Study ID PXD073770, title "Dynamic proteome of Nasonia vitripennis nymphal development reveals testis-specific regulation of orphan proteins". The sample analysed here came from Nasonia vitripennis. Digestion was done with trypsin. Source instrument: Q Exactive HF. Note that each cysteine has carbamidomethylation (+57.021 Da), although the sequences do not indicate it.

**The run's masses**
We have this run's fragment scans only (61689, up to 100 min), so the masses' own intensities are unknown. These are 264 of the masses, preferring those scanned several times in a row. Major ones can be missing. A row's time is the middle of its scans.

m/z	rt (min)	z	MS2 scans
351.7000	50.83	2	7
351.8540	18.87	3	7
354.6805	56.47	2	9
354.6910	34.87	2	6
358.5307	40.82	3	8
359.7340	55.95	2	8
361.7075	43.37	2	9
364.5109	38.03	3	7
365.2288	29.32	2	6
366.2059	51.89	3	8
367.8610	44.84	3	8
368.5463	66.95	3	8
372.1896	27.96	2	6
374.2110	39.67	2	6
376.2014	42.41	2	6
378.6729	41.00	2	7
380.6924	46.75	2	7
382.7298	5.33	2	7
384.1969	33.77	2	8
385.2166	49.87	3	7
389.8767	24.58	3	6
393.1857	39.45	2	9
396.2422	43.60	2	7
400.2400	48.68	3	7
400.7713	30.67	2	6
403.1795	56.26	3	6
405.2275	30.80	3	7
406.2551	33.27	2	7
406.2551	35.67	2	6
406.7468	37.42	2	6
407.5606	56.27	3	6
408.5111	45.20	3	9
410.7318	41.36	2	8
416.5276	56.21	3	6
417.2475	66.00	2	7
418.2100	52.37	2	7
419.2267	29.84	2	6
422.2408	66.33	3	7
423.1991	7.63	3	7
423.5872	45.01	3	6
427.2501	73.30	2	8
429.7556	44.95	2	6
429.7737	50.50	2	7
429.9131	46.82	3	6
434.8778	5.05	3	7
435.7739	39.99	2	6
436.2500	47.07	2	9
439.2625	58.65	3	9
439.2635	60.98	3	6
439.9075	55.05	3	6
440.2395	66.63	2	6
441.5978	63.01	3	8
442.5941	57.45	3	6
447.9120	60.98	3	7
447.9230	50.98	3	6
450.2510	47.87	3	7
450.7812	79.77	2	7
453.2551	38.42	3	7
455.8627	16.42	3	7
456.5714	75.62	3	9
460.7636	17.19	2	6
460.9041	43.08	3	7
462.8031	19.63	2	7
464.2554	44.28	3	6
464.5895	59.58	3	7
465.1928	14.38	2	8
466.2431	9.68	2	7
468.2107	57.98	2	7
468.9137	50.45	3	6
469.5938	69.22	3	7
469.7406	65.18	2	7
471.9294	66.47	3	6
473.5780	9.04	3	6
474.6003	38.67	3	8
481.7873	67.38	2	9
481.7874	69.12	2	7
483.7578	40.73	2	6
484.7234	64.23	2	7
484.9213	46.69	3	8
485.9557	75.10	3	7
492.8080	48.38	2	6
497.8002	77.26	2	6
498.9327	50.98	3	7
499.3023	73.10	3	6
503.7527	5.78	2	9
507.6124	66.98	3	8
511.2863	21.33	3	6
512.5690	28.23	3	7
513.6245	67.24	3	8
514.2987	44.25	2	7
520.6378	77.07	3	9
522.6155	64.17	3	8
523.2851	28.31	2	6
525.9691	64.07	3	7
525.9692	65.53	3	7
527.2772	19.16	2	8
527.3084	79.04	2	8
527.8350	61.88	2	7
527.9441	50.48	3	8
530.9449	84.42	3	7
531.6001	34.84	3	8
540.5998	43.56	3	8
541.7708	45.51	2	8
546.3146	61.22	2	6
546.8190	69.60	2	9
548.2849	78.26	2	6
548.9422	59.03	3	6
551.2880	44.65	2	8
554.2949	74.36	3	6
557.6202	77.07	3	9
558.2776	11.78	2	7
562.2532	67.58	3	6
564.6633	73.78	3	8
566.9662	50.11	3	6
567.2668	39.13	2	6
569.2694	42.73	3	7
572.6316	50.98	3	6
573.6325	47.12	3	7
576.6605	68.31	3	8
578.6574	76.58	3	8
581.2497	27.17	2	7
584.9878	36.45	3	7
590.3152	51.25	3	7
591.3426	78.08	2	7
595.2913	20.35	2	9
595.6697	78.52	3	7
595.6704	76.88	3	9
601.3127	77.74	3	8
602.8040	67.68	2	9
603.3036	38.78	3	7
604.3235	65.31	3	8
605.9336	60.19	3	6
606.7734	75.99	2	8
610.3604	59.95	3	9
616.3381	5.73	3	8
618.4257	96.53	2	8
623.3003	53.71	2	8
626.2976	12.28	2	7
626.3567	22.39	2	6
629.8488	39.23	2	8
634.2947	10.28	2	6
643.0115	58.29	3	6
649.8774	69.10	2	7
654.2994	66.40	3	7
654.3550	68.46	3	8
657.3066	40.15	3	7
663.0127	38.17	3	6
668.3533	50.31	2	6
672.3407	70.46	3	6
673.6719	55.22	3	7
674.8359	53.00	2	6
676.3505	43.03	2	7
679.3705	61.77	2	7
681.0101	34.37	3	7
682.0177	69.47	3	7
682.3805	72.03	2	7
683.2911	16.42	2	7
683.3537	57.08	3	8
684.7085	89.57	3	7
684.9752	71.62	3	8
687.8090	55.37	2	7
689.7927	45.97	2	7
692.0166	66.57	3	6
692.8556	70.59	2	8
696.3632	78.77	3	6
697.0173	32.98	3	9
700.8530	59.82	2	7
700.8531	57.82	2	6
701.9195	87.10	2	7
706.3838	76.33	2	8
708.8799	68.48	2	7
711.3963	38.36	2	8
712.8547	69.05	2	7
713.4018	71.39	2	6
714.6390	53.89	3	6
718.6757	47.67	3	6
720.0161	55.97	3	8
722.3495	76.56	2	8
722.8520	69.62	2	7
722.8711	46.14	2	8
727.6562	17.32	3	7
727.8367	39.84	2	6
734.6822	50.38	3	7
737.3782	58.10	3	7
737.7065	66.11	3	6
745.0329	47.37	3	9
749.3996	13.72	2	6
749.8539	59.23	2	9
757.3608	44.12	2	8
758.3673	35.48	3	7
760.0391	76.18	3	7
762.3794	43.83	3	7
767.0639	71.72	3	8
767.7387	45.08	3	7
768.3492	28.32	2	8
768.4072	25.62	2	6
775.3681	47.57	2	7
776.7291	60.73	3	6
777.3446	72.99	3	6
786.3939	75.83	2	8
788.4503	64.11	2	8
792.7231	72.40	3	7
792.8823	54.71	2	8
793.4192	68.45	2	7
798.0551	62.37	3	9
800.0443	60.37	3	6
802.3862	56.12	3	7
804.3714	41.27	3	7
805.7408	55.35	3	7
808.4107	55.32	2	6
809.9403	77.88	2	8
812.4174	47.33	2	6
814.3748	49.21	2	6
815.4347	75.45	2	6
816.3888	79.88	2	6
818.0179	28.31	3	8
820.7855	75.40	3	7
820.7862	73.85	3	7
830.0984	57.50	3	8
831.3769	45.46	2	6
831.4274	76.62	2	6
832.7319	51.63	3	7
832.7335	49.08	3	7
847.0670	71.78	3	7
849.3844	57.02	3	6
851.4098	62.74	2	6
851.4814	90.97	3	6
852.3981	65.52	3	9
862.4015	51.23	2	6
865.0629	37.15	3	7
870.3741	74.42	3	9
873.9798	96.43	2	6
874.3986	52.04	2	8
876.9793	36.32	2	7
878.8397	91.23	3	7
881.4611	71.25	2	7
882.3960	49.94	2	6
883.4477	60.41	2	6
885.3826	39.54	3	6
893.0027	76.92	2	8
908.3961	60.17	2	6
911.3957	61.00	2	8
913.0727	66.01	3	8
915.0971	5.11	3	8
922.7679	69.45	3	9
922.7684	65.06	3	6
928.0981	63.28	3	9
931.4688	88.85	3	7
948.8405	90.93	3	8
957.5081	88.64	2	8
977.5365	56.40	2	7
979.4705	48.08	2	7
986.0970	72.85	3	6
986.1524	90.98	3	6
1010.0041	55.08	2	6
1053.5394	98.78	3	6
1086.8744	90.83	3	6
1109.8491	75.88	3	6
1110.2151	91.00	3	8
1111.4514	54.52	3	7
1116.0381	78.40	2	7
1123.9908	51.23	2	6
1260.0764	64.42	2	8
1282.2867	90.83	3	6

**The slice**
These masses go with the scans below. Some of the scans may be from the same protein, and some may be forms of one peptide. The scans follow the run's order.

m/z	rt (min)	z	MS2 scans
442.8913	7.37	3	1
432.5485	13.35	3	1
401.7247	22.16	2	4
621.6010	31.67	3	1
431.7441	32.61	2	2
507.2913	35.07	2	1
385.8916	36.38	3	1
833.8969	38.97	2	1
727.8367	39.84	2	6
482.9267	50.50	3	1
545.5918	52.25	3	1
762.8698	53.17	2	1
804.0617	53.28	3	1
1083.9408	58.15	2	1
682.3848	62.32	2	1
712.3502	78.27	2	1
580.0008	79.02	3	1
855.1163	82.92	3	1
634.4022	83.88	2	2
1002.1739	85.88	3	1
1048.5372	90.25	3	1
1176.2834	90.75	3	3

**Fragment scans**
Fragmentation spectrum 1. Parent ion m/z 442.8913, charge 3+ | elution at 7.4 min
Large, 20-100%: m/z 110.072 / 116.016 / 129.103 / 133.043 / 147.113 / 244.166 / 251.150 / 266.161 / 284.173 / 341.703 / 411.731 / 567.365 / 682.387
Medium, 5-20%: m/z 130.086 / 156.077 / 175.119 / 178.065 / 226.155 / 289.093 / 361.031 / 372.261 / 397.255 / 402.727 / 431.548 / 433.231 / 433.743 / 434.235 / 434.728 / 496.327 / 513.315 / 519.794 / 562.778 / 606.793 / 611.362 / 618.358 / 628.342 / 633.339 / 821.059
Marked peaks: [(147.11, "y1 +K"), (284.17, "y2 +H"), (397.26, "y3 +I"), (496.33, "y4 +V"), (567.37, "y5 +A"), (682.39, "y6 +D"), (341.70, "y6++"), (519.79, "y9++ +NNK"), (289.09, "b2 +CQ"), (129.10, "y1-H2O"), (130.09, "y1-NH3"), (266.16, "y2-H2O"), (133.04, "a1"), (251.15, "internal IH"), (110.07, "immonium H")]
Candidate sequences:
#1 CQNNKDAVIHK (99%)

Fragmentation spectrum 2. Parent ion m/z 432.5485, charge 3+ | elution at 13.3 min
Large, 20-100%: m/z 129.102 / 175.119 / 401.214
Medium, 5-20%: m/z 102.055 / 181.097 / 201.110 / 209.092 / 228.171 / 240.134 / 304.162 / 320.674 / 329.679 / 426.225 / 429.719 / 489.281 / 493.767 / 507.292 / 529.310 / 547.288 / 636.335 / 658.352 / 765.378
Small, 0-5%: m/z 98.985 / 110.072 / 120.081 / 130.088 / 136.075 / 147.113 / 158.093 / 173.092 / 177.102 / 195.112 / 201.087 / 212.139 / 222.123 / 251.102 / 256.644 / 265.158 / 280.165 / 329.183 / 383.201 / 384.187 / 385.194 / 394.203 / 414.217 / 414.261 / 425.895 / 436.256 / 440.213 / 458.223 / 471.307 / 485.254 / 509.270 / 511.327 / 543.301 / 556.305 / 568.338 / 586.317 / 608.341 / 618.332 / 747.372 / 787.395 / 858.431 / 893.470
Marked peaks: no ion series assigned
Candidate sequences: unassigned

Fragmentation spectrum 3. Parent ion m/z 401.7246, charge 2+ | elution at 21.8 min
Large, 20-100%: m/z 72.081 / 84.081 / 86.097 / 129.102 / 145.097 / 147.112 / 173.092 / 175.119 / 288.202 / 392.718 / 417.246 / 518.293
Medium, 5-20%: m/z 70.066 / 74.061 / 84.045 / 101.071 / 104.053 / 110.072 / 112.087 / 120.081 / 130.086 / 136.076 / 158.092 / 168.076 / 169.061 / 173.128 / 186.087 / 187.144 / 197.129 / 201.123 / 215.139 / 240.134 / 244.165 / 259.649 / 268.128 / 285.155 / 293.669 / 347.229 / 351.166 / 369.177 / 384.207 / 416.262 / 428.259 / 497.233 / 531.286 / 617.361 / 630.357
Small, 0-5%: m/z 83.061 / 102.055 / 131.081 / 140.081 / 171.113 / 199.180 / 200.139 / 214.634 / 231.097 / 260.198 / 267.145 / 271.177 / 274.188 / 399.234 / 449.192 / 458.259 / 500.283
Marked peaks: [(175.12, "y1 +R"), (288.20, "y2 +L"), (417.25, "y3 +E"), (518.29, "y4 +T"), (259.65, "y4++"), (617.36, "y5 +V"), (186.09, "b2 +QG"), (285.16, "b3 +V"), (271.18, "y2-NH3"), (399.23, "y3-H2O"), (500.28, "y4-H2O"), (168.08, "b2-H2O"), (169.06, "b2-NH3"), (267.15, "b3-H2O"), (268.13, "b3-NH3"), (369.18, "b4-NH3"), (497.23, "b5-H2O"), (101.07, "a1"), (158.09, "a2"), (392.72, "precursor-H2O++"), (173.13, "internal VT-CO"), (201.12, "internal VT"), (231.10, "internal TE"), (72.08, "immonium V"), (74.06, "immonium T"), (84.05, "immonium E-H2O"), (86.10, "immonium L/I"), (102.06, "immonium E"), (112.09, "immonium R-NH3")]
Candidate sequences:
#1 QGVTELR (99%)

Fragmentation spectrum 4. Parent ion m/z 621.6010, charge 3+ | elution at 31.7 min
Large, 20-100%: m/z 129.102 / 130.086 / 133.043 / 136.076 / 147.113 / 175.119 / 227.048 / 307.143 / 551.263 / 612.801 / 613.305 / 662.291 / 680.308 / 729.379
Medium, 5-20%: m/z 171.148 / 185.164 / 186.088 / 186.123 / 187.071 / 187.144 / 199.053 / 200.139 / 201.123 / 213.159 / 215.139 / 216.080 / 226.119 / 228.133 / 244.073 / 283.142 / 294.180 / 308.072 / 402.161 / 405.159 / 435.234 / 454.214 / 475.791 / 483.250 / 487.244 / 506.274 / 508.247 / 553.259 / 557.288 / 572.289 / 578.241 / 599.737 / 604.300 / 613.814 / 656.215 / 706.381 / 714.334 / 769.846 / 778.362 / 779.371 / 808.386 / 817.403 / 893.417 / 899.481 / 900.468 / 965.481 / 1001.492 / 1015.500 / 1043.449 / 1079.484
Marked peaks: [(147.11, "y1 +K"), (307.14, "y2 +C"), (454.21, "y3 +F"), (551.26, "y4 +P"), (680.31, "y5 +E"), (779.37, "y6 +V"), (893.42, "y7 +N"), (1079.48, "y9 +GE"), (714.33, "y12++ +GYK"), (778.36, "y13++ +Q"), (308.07, "b2 +CM[Oxidation]"), (656.22, "b5 +QGY"), (129.10, "y1-H2O"), (130.09, "y1-NH3"), (662.29, "y5-H2O"), (769.85, "y13-NH3++"), (244.07, "b2-CH4SO"), (133.04, "a1"), (405.16, "internal PFC"), (136.08, "immonium Y")]
Candidate sequences:
#1 CM[Oxidation]QGYKGENVEPFCK (99%)

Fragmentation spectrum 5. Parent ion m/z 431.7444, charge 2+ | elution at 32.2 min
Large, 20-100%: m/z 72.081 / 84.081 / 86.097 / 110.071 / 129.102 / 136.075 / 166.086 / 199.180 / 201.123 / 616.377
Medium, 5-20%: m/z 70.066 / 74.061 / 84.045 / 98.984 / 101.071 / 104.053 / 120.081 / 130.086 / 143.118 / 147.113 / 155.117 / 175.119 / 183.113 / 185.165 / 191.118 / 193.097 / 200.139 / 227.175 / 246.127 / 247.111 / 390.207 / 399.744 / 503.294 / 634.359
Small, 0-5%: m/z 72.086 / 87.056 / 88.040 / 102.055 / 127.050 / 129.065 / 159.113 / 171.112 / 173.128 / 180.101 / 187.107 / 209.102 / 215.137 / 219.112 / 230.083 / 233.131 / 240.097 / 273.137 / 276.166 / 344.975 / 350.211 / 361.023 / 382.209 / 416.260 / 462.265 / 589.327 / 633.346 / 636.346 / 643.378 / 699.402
Marked peaks: [(175.12, "y1 +R"), (390.21, "y3 +TN"), (503.29, "y4 +L"), (616.38, "y5 +L"), (382.21, "y6++ +M[Oxidation]"), (247.11, "b2 +VM[Oxidation]"), (350.21, "y6-CH4SO++"), (183.11, "b2-CH4SO"), (399.74, "precursor-CH4SO++"), (72.08, "immonium V"), (74.06, "immonium T"), (86.10, "immonium L/I"), (87.06, "immonium N"), (104.05, "immonium M")]
Candidate sequences:
#1 VM[Oxidation]LLTNR (70%)

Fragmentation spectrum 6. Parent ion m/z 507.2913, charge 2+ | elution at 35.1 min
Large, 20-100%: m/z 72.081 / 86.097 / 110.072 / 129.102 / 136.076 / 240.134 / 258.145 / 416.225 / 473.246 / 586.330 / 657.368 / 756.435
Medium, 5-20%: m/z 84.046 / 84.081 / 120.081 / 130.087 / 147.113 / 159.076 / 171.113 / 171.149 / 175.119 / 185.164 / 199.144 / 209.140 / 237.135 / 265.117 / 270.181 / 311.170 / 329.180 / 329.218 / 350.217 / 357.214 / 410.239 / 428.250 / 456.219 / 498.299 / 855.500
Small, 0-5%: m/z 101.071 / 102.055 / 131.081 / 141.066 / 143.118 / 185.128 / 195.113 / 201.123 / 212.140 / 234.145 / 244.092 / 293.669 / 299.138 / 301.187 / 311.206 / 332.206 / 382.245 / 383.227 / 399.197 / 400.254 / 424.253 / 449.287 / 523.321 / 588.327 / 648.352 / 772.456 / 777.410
Marked peaks: [(175.12, "y1 +R"), (416.23, "y4 +PGS"), (473.25, "y5 +G"), (586.33, "y6 +I"), (293.67, "y6++"), (657.37, "y7 +A"), (756.44, "y8 +V"), (855.50, "y9 +V"), (159.08, "b2 +GT"), (258.15, "b3 +V"), (357.21, "b4 +V"), (428.25, "b5 +A"), (399.20, "y4-NH3"), (456.22, "y5-NH3"), (141.07, "b2-H2O"), (240.13, "b3-H2O"), (410.24, "b5-H2O"), (523.32, "b6-H2O"), (131.08, "a2"), (329.22, "a4"), (400.25, "a5"), (143.12, "internal VA-CO"), (171.11, "internal VA"), (171.15, "internal VV-CO"), (185.13, "internal AI"), (199.14, "internal VV"), (201.12, "internal TV"), (270.18, "internal VVA"), (72.08, "immonium V"), (86.10, "immonium L/I")]
Candidate sequences:
#1 GTVVAIGPGSR (99%)

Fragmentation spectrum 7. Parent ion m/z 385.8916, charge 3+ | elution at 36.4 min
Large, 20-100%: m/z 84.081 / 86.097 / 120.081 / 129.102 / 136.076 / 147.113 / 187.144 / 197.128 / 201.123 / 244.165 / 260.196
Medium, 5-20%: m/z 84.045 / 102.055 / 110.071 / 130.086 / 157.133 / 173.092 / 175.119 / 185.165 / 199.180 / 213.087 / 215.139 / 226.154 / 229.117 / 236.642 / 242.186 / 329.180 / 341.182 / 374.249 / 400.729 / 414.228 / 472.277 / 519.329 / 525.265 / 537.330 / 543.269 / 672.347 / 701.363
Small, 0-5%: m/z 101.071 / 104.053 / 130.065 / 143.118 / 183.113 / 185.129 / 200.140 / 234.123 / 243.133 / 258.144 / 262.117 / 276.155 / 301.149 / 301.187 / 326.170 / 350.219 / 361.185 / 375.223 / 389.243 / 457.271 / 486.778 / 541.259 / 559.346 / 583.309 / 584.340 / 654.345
Marked peaks: [(147.11, "y1 +K"), (260.20, "y2 +L"), (375.22, "y3 +D"), (472.28, "y4 +P"), (236.64, "y4++"), (400.73, "y7++ +KAE"), (457.27, "y8++ +L"), (243.13, "b2 +EL"), (129.10, "y1-H2O"), (130.09, "y1-NH3"), (242.19, "y2-H2O"), (583.31, "y5-H2O"), (654.35, "y6-H2O"), (102.06, "a1"), (215.14, "a2"), (326.17, "internal PDL"), (329.18, "internal KAE"), (84.05, "immonium E-H2O"), (84.08, "immonium K-NH3"), (86.10, "immonium L/I")]
Candidate sequences:
#1 ELLKAEPDLK (99%)

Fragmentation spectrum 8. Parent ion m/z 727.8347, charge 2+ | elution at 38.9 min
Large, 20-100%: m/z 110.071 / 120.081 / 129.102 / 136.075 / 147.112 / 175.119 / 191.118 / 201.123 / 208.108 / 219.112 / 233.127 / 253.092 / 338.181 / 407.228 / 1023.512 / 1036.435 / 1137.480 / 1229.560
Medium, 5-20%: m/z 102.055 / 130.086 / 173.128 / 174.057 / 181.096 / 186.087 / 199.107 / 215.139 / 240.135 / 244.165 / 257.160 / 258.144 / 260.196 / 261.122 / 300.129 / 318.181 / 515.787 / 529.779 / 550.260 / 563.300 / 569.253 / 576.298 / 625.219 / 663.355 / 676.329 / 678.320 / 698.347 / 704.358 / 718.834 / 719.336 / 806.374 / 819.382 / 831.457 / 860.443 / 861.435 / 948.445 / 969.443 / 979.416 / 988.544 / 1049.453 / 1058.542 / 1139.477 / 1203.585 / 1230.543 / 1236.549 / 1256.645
Marked peaks: [(147.11, "y1 +K"), (260.20, "y2 +L"), (704.36, "y6"), (819.38, "y7 +D"), (979.42, "y8 +C"), (1036.44, "y9 +G"), (1137.48, "y10 +T"), (1236.55, "y11 +V"), (219.11, "b2 +FA"), (318.18, "b3 +V"), (129.10, "y1-H2O"), (130.09, "y1-NH3"), (191.12, "a2"), (240.14, "internal VTG-H2O"), (258.14, "internal VTG"), (102.06, "immonium E"), (120.08, "immonium F")]
Candidate sequences:
#1 FAVTGCDNNSELK (99%)

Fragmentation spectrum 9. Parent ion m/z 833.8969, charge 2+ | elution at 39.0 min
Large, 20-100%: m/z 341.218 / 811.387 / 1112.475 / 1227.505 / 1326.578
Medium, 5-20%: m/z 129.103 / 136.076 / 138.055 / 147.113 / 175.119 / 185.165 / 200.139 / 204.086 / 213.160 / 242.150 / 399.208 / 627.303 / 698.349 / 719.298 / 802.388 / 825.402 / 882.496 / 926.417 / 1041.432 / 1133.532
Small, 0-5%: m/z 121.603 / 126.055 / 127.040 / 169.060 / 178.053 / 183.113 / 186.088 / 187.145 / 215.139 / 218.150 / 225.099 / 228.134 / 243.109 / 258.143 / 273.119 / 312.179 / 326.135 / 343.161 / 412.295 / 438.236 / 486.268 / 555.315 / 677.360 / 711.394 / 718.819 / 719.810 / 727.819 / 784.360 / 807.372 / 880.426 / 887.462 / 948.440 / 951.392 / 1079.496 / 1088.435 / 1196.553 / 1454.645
Marked peaks: [(175.12, "y1 +R"), (312.18, "y2 +H"), (399.21, "y3 +S"), (627.30, "y5 +PM"), (811.39, "y7 +PS"), (926.42, "y8 +D"), (1041.43, "y9 +D"), (1112.48, "y10 +A"), (1227.51, "y11 +D"), (1326.58, "y12 +V"), (1454.65, "y13 +Q"), (727.82, "y13++"), (784.36, "y14++ +L"), (213.16, "b2 +VL"), (341.22, "b3 +Q"), (555.32, "b5 +VD"), (718.82, "y13-H2O++"), (719.30, "y13-NH3++"), (185.17, "a2"), (200.14, "internal QV-CO"), (225.10, "internal SH"), (228.13, "internal QV"), (242.15, "internal LQ"), (343.16, "internal QVD")]
Candidate sequences:
#1 VLQVDADDPSPMSHR (99%)

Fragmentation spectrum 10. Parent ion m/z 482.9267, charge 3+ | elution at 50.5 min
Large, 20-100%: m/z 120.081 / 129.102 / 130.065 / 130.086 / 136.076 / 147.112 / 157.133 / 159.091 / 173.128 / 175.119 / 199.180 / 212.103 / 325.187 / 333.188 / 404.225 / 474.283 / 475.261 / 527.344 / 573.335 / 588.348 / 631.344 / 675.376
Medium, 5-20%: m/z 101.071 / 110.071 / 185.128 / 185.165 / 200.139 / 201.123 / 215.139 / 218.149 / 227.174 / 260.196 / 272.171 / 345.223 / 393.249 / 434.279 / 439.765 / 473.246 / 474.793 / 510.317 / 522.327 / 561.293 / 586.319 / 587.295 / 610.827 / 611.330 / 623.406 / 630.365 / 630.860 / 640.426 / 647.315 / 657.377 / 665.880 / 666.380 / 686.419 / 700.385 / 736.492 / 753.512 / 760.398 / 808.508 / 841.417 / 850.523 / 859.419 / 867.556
Marked peaks: [(175.12, "y1 +R"), (333.19, "y3 +AS"), (404.23, "y4 +A"), (475.26, "y5 +A"), (588.35, "y6 +I"), (675.38, "y7 +S"), (586.32, "b6"), (841.42, "b8-H2O"), (159.09, "immonium W")]
Candidate sequences:
#1 GSKAELWSIAAASR (99%)

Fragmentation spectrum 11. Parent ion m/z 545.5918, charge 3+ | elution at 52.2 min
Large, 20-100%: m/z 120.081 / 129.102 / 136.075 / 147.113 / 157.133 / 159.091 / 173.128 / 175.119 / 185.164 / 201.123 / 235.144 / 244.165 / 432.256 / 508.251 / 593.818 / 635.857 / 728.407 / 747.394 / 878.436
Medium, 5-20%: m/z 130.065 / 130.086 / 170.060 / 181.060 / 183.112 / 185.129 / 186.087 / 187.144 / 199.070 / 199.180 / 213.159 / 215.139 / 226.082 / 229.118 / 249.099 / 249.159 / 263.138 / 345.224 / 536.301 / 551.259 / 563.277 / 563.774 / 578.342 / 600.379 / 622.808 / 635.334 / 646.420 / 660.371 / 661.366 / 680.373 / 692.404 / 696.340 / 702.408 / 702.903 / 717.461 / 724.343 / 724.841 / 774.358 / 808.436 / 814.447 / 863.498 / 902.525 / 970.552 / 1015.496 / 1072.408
Marked peaks: [(175.12, "y1 +R"), (345.22, "y3 +GI"), (432.26, "y4 +S"), (660.37, "y6 +DI"), (747.39, "y7 +S"), (878.44, "y8 +M"), (1015.50, "y9 +H"), (508.25, "y9++"), (622.81, "y11++ +TQ"), (696.34, "y12++ +F"), (563.28, "y10-H2O++"), (563.77, "y10-NH3++"), (226.08, "b2-H2O"), (1072.41, "b9-H2O"), (120.08, "immonium F")]
Candidate sequences:
#1 ENFTQHMSDISGIR (99%)

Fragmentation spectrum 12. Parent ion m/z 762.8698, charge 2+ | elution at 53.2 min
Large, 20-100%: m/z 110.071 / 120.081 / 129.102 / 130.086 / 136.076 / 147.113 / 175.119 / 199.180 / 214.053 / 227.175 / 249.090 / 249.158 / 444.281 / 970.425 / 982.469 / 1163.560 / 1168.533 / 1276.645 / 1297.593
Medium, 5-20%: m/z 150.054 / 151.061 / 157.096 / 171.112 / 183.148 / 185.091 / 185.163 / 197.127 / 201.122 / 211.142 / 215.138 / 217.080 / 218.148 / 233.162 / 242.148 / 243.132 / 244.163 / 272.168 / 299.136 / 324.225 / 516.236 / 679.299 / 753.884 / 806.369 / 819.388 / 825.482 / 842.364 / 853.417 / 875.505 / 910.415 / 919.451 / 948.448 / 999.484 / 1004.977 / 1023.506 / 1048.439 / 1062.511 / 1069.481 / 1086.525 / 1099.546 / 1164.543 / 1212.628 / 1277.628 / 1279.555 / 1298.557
Marked peaks: [(147.11, "y1 +K"), (444.28, "y4 +PSI"), (1062.51, "y9"), (1163.56, "y10 +T"), (1276.65, "y11 +L"), (249.09, "b2 +TM[Oxidation]"), (129.10, "y1-H2O"), (130.09, "y1-NH3"), (185.09, "b2-CH4SO")]
Candidate sequences:
#1 TM[Oxidation]LTDM[Oxidation]DQLPSIK (90%)

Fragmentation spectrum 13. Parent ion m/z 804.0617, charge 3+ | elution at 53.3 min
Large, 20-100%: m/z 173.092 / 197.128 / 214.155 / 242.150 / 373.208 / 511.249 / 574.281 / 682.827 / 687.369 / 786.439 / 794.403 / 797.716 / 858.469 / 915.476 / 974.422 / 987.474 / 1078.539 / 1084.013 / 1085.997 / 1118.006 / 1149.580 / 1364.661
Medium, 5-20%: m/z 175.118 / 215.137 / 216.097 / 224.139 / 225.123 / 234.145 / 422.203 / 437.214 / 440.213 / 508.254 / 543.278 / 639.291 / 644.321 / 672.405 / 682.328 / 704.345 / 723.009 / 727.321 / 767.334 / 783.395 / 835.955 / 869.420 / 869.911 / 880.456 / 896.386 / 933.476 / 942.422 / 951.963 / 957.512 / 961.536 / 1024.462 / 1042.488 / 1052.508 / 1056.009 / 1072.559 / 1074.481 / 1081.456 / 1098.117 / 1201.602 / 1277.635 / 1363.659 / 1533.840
Marked peaks: [(672.41, "y6"), (858.47, "y8 +AD"), (1072.56, "y10 +DV"), (1201.60, "y11 +E"), (951.96, "y17++"), (987.47, "y18++ +A"), (1056.01, "y19++ +H"), (704.35, "y19+++"), (437.21, "b4"), (508.25, "b5 +A"), (639.29, "b6 +M"), (896.39, "b8 +QE"), (1024.46, "b9 +Q"), (1081.46, "b10 +G"), (727.32, "b13++ +KED")]
Candidate sequences:
#1 DAIHAMQEQGKEDVADGQLNIK (99%)
Likely co-fragmented peptide: QISQAYEVLSNPEK [z=2] - b2 242.15, y3 373.21, y5 574.28, y6 687.37, y7 786.44, y8 915.48, y9 1078.54, y10 1149.58, y11 1277.64, y12 1364.66

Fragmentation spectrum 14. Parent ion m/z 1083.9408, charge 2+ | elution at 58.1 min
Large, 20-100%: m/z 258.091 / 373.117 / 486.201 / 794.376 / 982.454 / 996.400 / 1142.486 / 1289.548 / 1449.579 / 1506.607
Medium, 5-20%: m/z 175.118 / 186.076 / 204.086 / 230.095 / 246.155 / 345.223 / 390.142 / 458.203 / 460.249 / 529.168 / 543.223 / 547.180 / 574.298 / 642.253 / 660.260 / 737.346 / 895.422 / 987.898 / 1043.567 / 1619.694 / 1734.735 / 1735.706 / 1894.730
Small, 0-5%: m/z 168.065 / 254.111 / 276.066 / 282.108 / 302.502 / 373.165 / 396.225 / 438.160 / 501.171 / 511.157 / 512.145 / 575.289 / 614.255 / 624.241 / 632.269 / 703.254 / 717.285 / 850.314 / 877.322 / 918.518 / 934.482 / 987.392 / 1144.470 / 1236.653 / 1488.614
Marked peaks: [(175.12, "y1 +R"), (246.16, "y2 +A"), (345.22, "y3 +V"), (460.25, "y4 +D"), (574.30, "y5 +N"), (737.35, "y6 +Y"), (794.38, "y7 +G"), (895.42, "y8 +T"), (982.45, "y9 +S"), (1142.49, "y10 +C"), (1289.55, "y11 +F"), (1449.58, "y12 +C"), (1506.61, "y13 +G"), (1619.69, "y14 +I"), (1734.74, "y15 +D"), (1894.73, "y16 +C"), (996.40, "y17++ +P"), (547.18, "b5"), (660.26, "b6 +I"), (717.29, "b7 +G"), (877.32, "b8 +C"), (1488.61, "y13-H2O"), (987.39, "y17-H2O++"), (987.90, "y17-NH3++"), (254.11, "b3-H2O"), (529.17, "b5-H2O"), (642.25, "b6-H2O"), (632.27, "a6"), (230.10, "internal PC-CO"), (258.09, "internal PC"), (276.07, "internal CD"), (373.12, "internal PCD"), (486.20, "internal PCDI"), (543.22, "internal PCDIG"), (703.25, "internal PCDIGC")]
Candidate sequences:
#1 SSPCDIGCFCSTGYNDVAR at M+1 (99%)

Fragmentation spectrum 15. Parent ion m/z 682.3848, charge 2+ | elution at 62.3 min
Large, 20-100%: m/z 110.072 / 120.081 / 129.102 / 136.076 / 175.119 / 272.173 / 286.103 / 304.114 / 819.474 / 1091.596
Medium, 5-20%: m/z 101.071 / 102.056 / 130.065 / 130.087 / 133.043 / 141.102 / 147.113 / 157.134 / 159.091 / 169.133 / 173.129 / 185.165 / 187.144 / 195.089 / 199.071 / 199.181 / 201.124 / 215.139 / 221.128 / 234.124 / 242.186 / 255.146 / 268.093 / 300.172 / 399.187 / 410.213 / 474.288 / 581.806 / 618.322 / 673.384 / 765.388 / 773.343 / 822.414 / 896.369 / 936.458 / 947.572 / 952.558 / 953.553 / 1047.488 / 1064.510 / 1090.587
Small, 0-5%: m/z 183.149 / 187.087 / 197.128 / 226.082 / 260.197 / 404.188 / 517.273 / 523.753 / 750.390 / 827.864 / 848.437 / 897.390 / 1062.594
Marked peaks: [(175.12, "y1 +R"), (819.47, "y7"), (947.57, "y8 +K"), (474.29, "y8++"), (304.11, "b3 +[Acetyl]-SSS"), (1090.59, "b10"), (199.07, "b2-H2O"), (286.10, "b3-H2O"), (399.19, "b4-H2O"), (102.06, "a1"), (673.38, "precursor-H2O++"), (136.08, "immonium Y")]
Candidate sequences:
#1 [Acetyl]-SSSLKPYLTAVR (90%)

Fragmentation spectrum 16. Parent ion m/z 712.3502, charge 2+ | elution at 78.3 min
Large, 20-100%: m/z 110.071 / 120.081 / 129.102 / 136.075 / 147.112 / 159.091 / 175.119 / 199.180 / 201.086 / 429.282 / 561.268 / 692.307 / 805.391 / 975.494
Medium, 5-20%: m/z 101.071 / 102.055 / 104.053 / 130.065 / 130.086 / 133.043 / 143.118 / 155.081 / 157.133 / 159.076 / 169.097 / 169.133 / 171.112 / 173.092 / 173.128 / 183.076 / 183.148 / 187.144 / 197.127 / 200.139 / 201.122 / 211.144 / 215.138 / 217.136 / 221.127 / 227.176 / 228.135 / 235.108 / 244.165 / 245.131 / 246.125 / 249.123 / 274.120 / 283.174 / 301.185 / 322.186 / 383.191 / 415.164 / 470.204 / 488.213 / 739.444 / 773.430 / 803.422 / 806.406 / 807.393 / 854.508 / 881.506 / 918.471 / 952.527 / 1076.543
Marked peaks: [(147.11, "y1 +K"), (561.27, "y5"), (692.31, "y6 +M"), (805.39, "y7 +L"), (918.47, "y8 +I"), (975.49, "y9 +G"), (1076.54, "y10 +T"), (201.09, "b2 +EA"), (129.10, "y1-H2O"), (130.09, "y1-NH3"), (183.08, "b2-H2O"), (488.21, "b5-H2O"), (102.06, "a1"), (173.09, "a2"), (415.16, "internal PGME"), (104.05, "immonium M"), (120.08, "immonium F")]
Candidate sequences:
#1 EAFTGILMPGMEK (99%)

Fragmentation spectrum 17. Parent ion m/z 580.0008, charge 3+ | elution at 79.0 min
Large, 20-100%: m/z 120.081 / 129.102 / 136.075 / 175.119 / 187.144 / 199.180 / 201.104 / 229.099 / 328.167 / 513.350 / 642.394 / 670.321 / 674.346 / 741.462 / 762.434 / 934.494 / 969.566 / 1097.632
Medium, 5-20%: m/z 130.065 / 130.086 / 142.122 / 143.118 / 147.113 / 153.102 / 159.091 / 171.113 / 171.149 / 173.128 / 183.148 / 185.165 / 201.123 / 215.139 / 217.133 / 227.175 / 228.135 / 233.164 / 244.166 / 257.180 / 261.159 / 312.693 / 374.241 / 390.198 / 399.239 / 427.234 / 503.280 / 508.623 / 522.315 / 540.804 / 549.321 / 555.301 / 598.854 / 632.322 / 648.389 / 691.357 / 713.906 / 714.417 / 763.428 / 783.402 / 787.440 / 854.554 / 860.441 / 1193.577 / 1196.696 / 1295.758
Marked peaks: [(175.12, "y1 +R"), (513.35, "y4 +PLK"), (257.18, "y4++"), (642.39, "y5 +E"), (741.46, "y6 +V"), (854.55, "y7 +I"), (969.57, "y8 +D"), (1097.63, "y9 +Q"), (549.32, "y9++"), (1196.70, "y10 +V"), (598.85, "y10++"), (1295.76, "y11 +V"), (648.39, "y11++"), (713.91, "y12++ +M"), (762.43, "y13++ +P"), (508.62, "y13+++"), (215.14, "b2 +TI"), (312.69, "y5-H2O++"), (540.80, "y9-NH3++"), (187.14, "a2"), (328.17, "internal PMV"), (427.23, "internal PMVV"), (670.32, "internal PMVVQD")]
Candidate sequences:
#1 TIPMVVQDIVEPLKR (99%)

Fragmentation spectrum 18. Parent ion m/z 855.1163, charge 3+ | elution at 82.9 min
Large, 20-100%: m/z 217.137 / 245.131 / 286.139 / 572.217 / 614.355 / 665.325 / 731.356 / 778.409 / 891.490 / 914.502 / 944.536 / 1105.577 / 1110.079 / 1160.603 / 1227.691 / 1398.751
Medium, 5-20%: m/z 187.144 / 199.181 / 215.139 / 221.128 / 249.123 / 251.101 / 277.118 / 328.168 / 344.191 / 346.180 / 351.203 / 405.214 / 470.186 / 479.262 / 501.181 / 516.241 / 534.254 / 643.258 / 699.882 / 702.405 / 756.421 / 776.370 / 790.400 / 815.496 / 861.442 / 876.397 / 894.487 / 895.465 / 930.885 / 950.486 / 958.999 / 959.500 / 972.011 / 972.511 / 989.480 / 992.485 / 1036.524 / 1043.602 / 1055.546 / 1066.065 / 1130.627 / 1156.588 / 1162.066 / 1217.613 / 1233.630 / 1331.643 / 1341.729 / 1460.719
Marked peaks: [(702.41, "y6"), (815.50, "y7 +I"), (944.54, "y8 +E"), (1043.60, "y9 +V"), (1130.63, "y10 +S"), (1227.69, "y11 +P"), (614.36, "y11++"), (1341.73, "y12 +N"), (1398.75, "y13 +G"), (699.88, "y13++"), (756.42, "y14++ +L"), (894.49, "y16++ +FE"), (959.00, "y17++ +E"), (1066.07, "y19++ +TL"), (286.14, "b3 +LGD"), (534.25, "b5 +FT"), (776.37, "b7 +LE"), (950.49, "y17-NH3++"), (516.24, "b5-H2O"), (959.50, "y17++ 13C")]
Candidate sequences:
#1 LGDFTLEFELGNPSVEIQEVAKK (99%)
Likely co-fragmented peptide: MITFEDVRIPEENVLIGEGAGFK [z=3] - b2 245.13, b3 346.18, y3 351.20, y5 479.26, y7 665.33, y8 778.41, y9 891.49, b8 992.49

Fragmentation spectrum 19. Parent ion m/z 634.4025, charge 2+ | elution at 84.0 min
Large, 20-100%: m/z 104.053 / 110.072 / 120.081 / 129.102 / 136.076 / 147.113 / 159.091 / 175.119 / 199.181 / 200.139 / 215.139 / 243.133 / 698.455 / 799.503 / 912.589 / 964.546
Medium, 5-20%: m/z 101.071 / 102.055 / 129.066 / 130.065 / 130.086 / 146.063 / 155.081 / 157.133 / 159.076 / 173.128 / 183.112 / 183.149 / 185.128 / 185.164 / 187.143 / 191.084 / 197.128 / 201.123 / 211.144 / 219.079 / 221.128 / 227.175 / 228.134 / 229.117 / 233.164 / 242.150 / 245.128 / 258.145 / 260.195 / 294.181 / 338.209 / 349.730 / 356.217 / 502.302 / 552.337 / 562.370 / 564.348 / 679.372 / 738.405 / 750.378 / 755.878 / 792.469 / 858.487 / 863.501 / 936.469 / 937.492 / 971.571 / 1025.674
Marked peaks: [(175.12, "y1 +R"), (698.46, "y6"), (349.73, "y6++"), (799.50, "y7 +T"), (912.59, "y8 +L"), (1025.67, "y9 +L"), (243.13, "b2 +EL"), (356.22, "b3 +L"), (338.21, "b3-H2O"), (552.34, "b5-H2O"), (102.06, "a1"), (215.14, "a2")]
Candidate sequences:
#1 ELLLTPILISR (99%)

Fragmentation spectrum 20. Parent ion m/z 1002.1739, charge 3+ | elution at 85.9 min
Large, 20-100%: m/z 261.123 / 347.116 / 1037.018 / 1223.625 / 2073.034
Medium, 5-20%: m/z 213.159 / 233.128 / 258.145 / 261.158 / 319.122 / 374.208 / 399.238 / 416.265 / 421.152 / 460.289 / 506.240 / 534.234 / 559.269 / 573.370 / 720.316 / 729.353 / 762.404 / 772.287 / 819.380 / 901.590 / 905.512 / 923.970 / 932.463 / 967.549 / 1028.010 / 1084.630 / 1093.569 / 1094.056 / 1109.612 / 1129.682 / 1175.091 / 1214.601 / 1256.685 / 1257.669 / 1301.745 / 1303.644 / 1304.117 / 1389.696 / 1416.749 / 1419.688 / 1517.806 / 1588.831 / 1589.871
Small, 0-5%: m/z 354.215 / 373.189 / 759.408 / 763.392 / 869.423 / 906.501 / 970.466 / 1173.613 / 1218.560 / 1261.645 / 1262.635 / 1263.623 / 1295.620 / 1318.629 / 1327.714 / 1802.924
Marked peaks: [(460.29, "y4"), (573.37, "y5 +L"), (901.59, "y8 +SKL"), (1129.68, "y10 +EV"), (1301.75, "y12 +GD"), (1416.75, "y13 +D"), (1517.81, "y14 +T"), (759.41, "y14++"), (1588.83, "y15 +A"), (923.97, "y17++ +EE"), (2073.03, "y19 +PE"), (1037.02, "y19++"), (1093.57, "y20++ +I"), (1175.09, "y21++ +Y"), (1223.63, "y22++ +P"), (1303.64, "y23++ +C"), (869.42, "y23+++"), (213.16, "b2 +VI"), (399.24, "b3 +W"), (559.27, "b4 +C"), (819.38, "b6 +PY"), (932.46, "b7 +I"), (1028.01, "y19-H2O++"), (1214.60, "y22-H2O++"), (233.13, "internal PY-CO"), (261.12, "internal PY"), (319.12, "internal WC-CO"), (347.12, "internal WC"), (374.21, "internal PYI"), (421.15, "internal CPY"), (534.23, "internal CPYI")]
Candidate sequences:
#1 VIWCPYIPEEEATDGDEVSKLLALTR (99%)

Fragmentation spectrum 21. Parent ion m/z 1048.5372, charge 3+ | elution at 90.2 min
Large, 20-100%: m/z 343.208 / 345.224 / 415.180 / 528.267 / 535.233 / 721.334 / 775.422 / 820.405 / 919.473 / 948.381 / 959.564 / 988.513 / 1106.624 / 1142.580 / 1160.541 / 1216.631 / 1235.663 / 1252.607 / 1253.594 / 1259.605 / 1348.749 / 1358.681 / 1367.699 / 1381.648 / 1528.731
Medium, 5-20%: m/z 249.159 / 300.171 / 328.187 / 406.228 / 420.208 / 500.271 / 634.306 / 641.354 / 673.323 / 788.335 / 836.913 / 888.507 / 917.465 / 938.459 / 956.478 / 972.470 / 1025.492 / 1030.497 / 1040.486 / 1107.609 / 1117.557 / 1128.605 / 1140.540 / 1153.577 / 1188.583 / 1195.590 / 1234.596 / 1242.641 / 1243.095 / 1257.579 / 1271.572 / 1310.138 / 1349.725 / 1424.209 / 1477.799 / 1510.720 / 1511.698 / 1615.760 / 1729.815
Marked peaks: [(343.21, "y3 +PAR"), (673.32, "y6 +NTD"), (948.38, "y8 +CD"), (1160.54, "y10 +LV"), (1259.61, "y11 +V"), (1358.68, "y12 +V"), (1142.58, "b11")]
Candidate sequences:
#1 GQLNAAFQQALSASDLGLVVLVCDNTDPAR (60%)
Likely co-fragmented peptide: VLDVACGTGVDSTMLLEEGFEVVSVDASDK [z=3] - b3 328.19, y4 420.21, y5 535.23, y6 634.31, y7 721.33, y8 820.41, y9 919.47, y12 1252.61, y13 1381.65

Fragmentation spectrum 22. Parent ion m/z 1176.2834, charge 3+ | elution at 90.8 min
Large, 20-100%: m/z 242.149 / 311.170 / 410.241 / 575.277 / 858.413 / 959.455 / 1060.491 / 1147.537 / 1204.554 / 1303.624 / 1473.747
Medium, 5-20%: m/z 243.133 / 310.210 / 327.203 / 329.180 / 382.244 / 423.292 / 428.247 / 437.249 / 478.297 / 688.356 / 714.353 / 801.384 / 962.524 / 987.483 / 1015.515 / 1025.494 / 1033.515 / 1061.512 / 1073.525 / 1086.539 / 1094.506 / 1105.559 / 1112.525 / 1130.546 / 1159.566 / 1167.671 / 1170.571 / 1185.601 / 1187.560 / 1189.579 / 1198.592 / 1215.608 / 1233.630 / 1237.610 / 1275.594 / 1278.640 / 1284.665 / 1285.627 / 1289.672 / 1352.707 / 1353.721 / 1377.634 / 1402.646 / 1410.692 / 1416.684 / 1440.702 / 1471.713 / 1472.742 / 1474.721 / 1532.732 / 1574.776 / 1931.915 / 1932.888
Marked peaks: no ion series assigned
Candidate sequences: unassigned

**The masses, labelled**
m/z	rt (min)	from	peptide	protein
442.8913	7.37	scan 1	CQNNKDAVIHK	Kielin/chordin-like protein (A0A7M7LIV6)
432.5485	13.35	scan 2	not assigned	-
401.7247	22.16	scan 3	QGVTELR	CRAL-TRIO domain-containing protein (A0A7M7GDK3)
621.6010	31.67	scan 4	CM[Oxidation]QGYKGENVEPFCK	Kielin/chordin-like protein (A0A7M7LIV6)
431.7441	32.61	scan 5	VM[Oxidation]LLTNR (uncertain)	Class II aldolase/adducin N-terminal domain-containing protein (A0A7M7QTU0), if the peptide is right
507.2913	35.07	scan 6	GTVVAIGPGSR	10 kDa heat shock protein, mitochondrial (A0A7M7G263)
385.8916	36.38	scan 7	ELLKAEPDLK	CRAL-TRIO domain-containing protein (A0A7M7GDK3)
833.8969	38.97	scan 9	VLQVDADDPSPMSHR	Enhancer of mRNA-decapping protein 4 (A0A7M7QHE3)
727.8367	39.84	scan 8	FAVTGCDNNSELK	Enhancer of mRNA-decapping protein 4 (A0A7M7QHE3)
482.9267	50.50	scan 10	GSKAELWSIAAASR	Enhancer of mRNA-decapping protein 4 (A0A7M7QHE3)
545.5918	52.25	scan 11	ENFTQHMSDISGIR	Enhancer of mRNA-decapping protein 4 (A0A7M7QHE3)
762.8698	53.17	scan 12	TM[Oxidation]LTDM[Oxidation]DQLPSIK	CRAL-TRIO domain-containing protein (A0A7M7GDK3)
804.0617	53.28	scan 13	DAIHAMQEQGKEDVADGQLNIK	Enhancer of mRNA-decapping protein 4 (A0A7M7QHE3)
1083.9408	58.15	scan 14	SSPCDIGCFCSTGYNDVAR at M+1	Kielin/chordin-like protein (A0A7M7LIV6)
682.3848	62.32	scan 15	[Acetyl]-SSSLKPYLTAVR	Actin-related protein 2/3 complex subunit 4 (A0A7M6UDE0)
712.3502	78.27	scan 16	EAFTGILMPGMEK	Enhancer of mRNA-decapping protein 4 (A0A7M7QHE3)
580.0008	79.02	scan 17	TIPMVVQDIVEPLKR	Enhancer of mRNA-decapping protein 4 (A0A7M7QHE3)
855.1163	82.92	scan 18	LGDFTLEFELGNPSVEIQEVAKK	CRAL-TRIO domain-containing protein (A0A7M7GDK3)
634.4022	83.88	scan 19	ELLLTPILISR	Actin-related protein 2/3 complex subunit 4 (A0A7M6UDE0)
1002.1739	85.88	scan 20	VIWCPYIPEEEATDGDEVSKLLALTR	Enhancer of mRNA-decapping protein 4 (A0A7M7QHE3)
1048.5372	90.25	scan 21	GQLNAAFQQALSASDLGLVVLVCDNTDPAR (uncertain)	Enhancer of mRNA-decapping protein 4 (A0A7M7QHE3), if the peptide is right
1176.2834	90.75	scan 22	not assigned	-

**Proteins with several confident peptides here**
- Scans 1, 4 and 14: 3 peptides of Kielin/chordin-like protein (A0A7M7LIV6). These scans cover residues 110-128, 198-212 and 250-260 of its 333 residues.
- Scans 3, 7, 12 and 18: 4 peptides of CRAL-TRIO domain-containing protein (100120907, A0A7M7GDK3). These scans cover residues 57-92 and 103-119 of its 358 residues.
- Scans 8, 9, 10, 11, 13, 16, 17 and 20: 8 peptides of Enhancer of mRNA-decapping protein 4 (A0A7M7QHE3). These scans cover residues 152-206, 308-320, 628-649, 757-771, 819-831 and 907-920 of its 1078 residues. Scan 21 may belong here too.
- Scans 15 and 19: 2 peptides of Actin-related protein 2/3 complex subunit 4 (A0A7M6UDE0). These scans cover residues 2-13 and 45-55 of its 168 residues.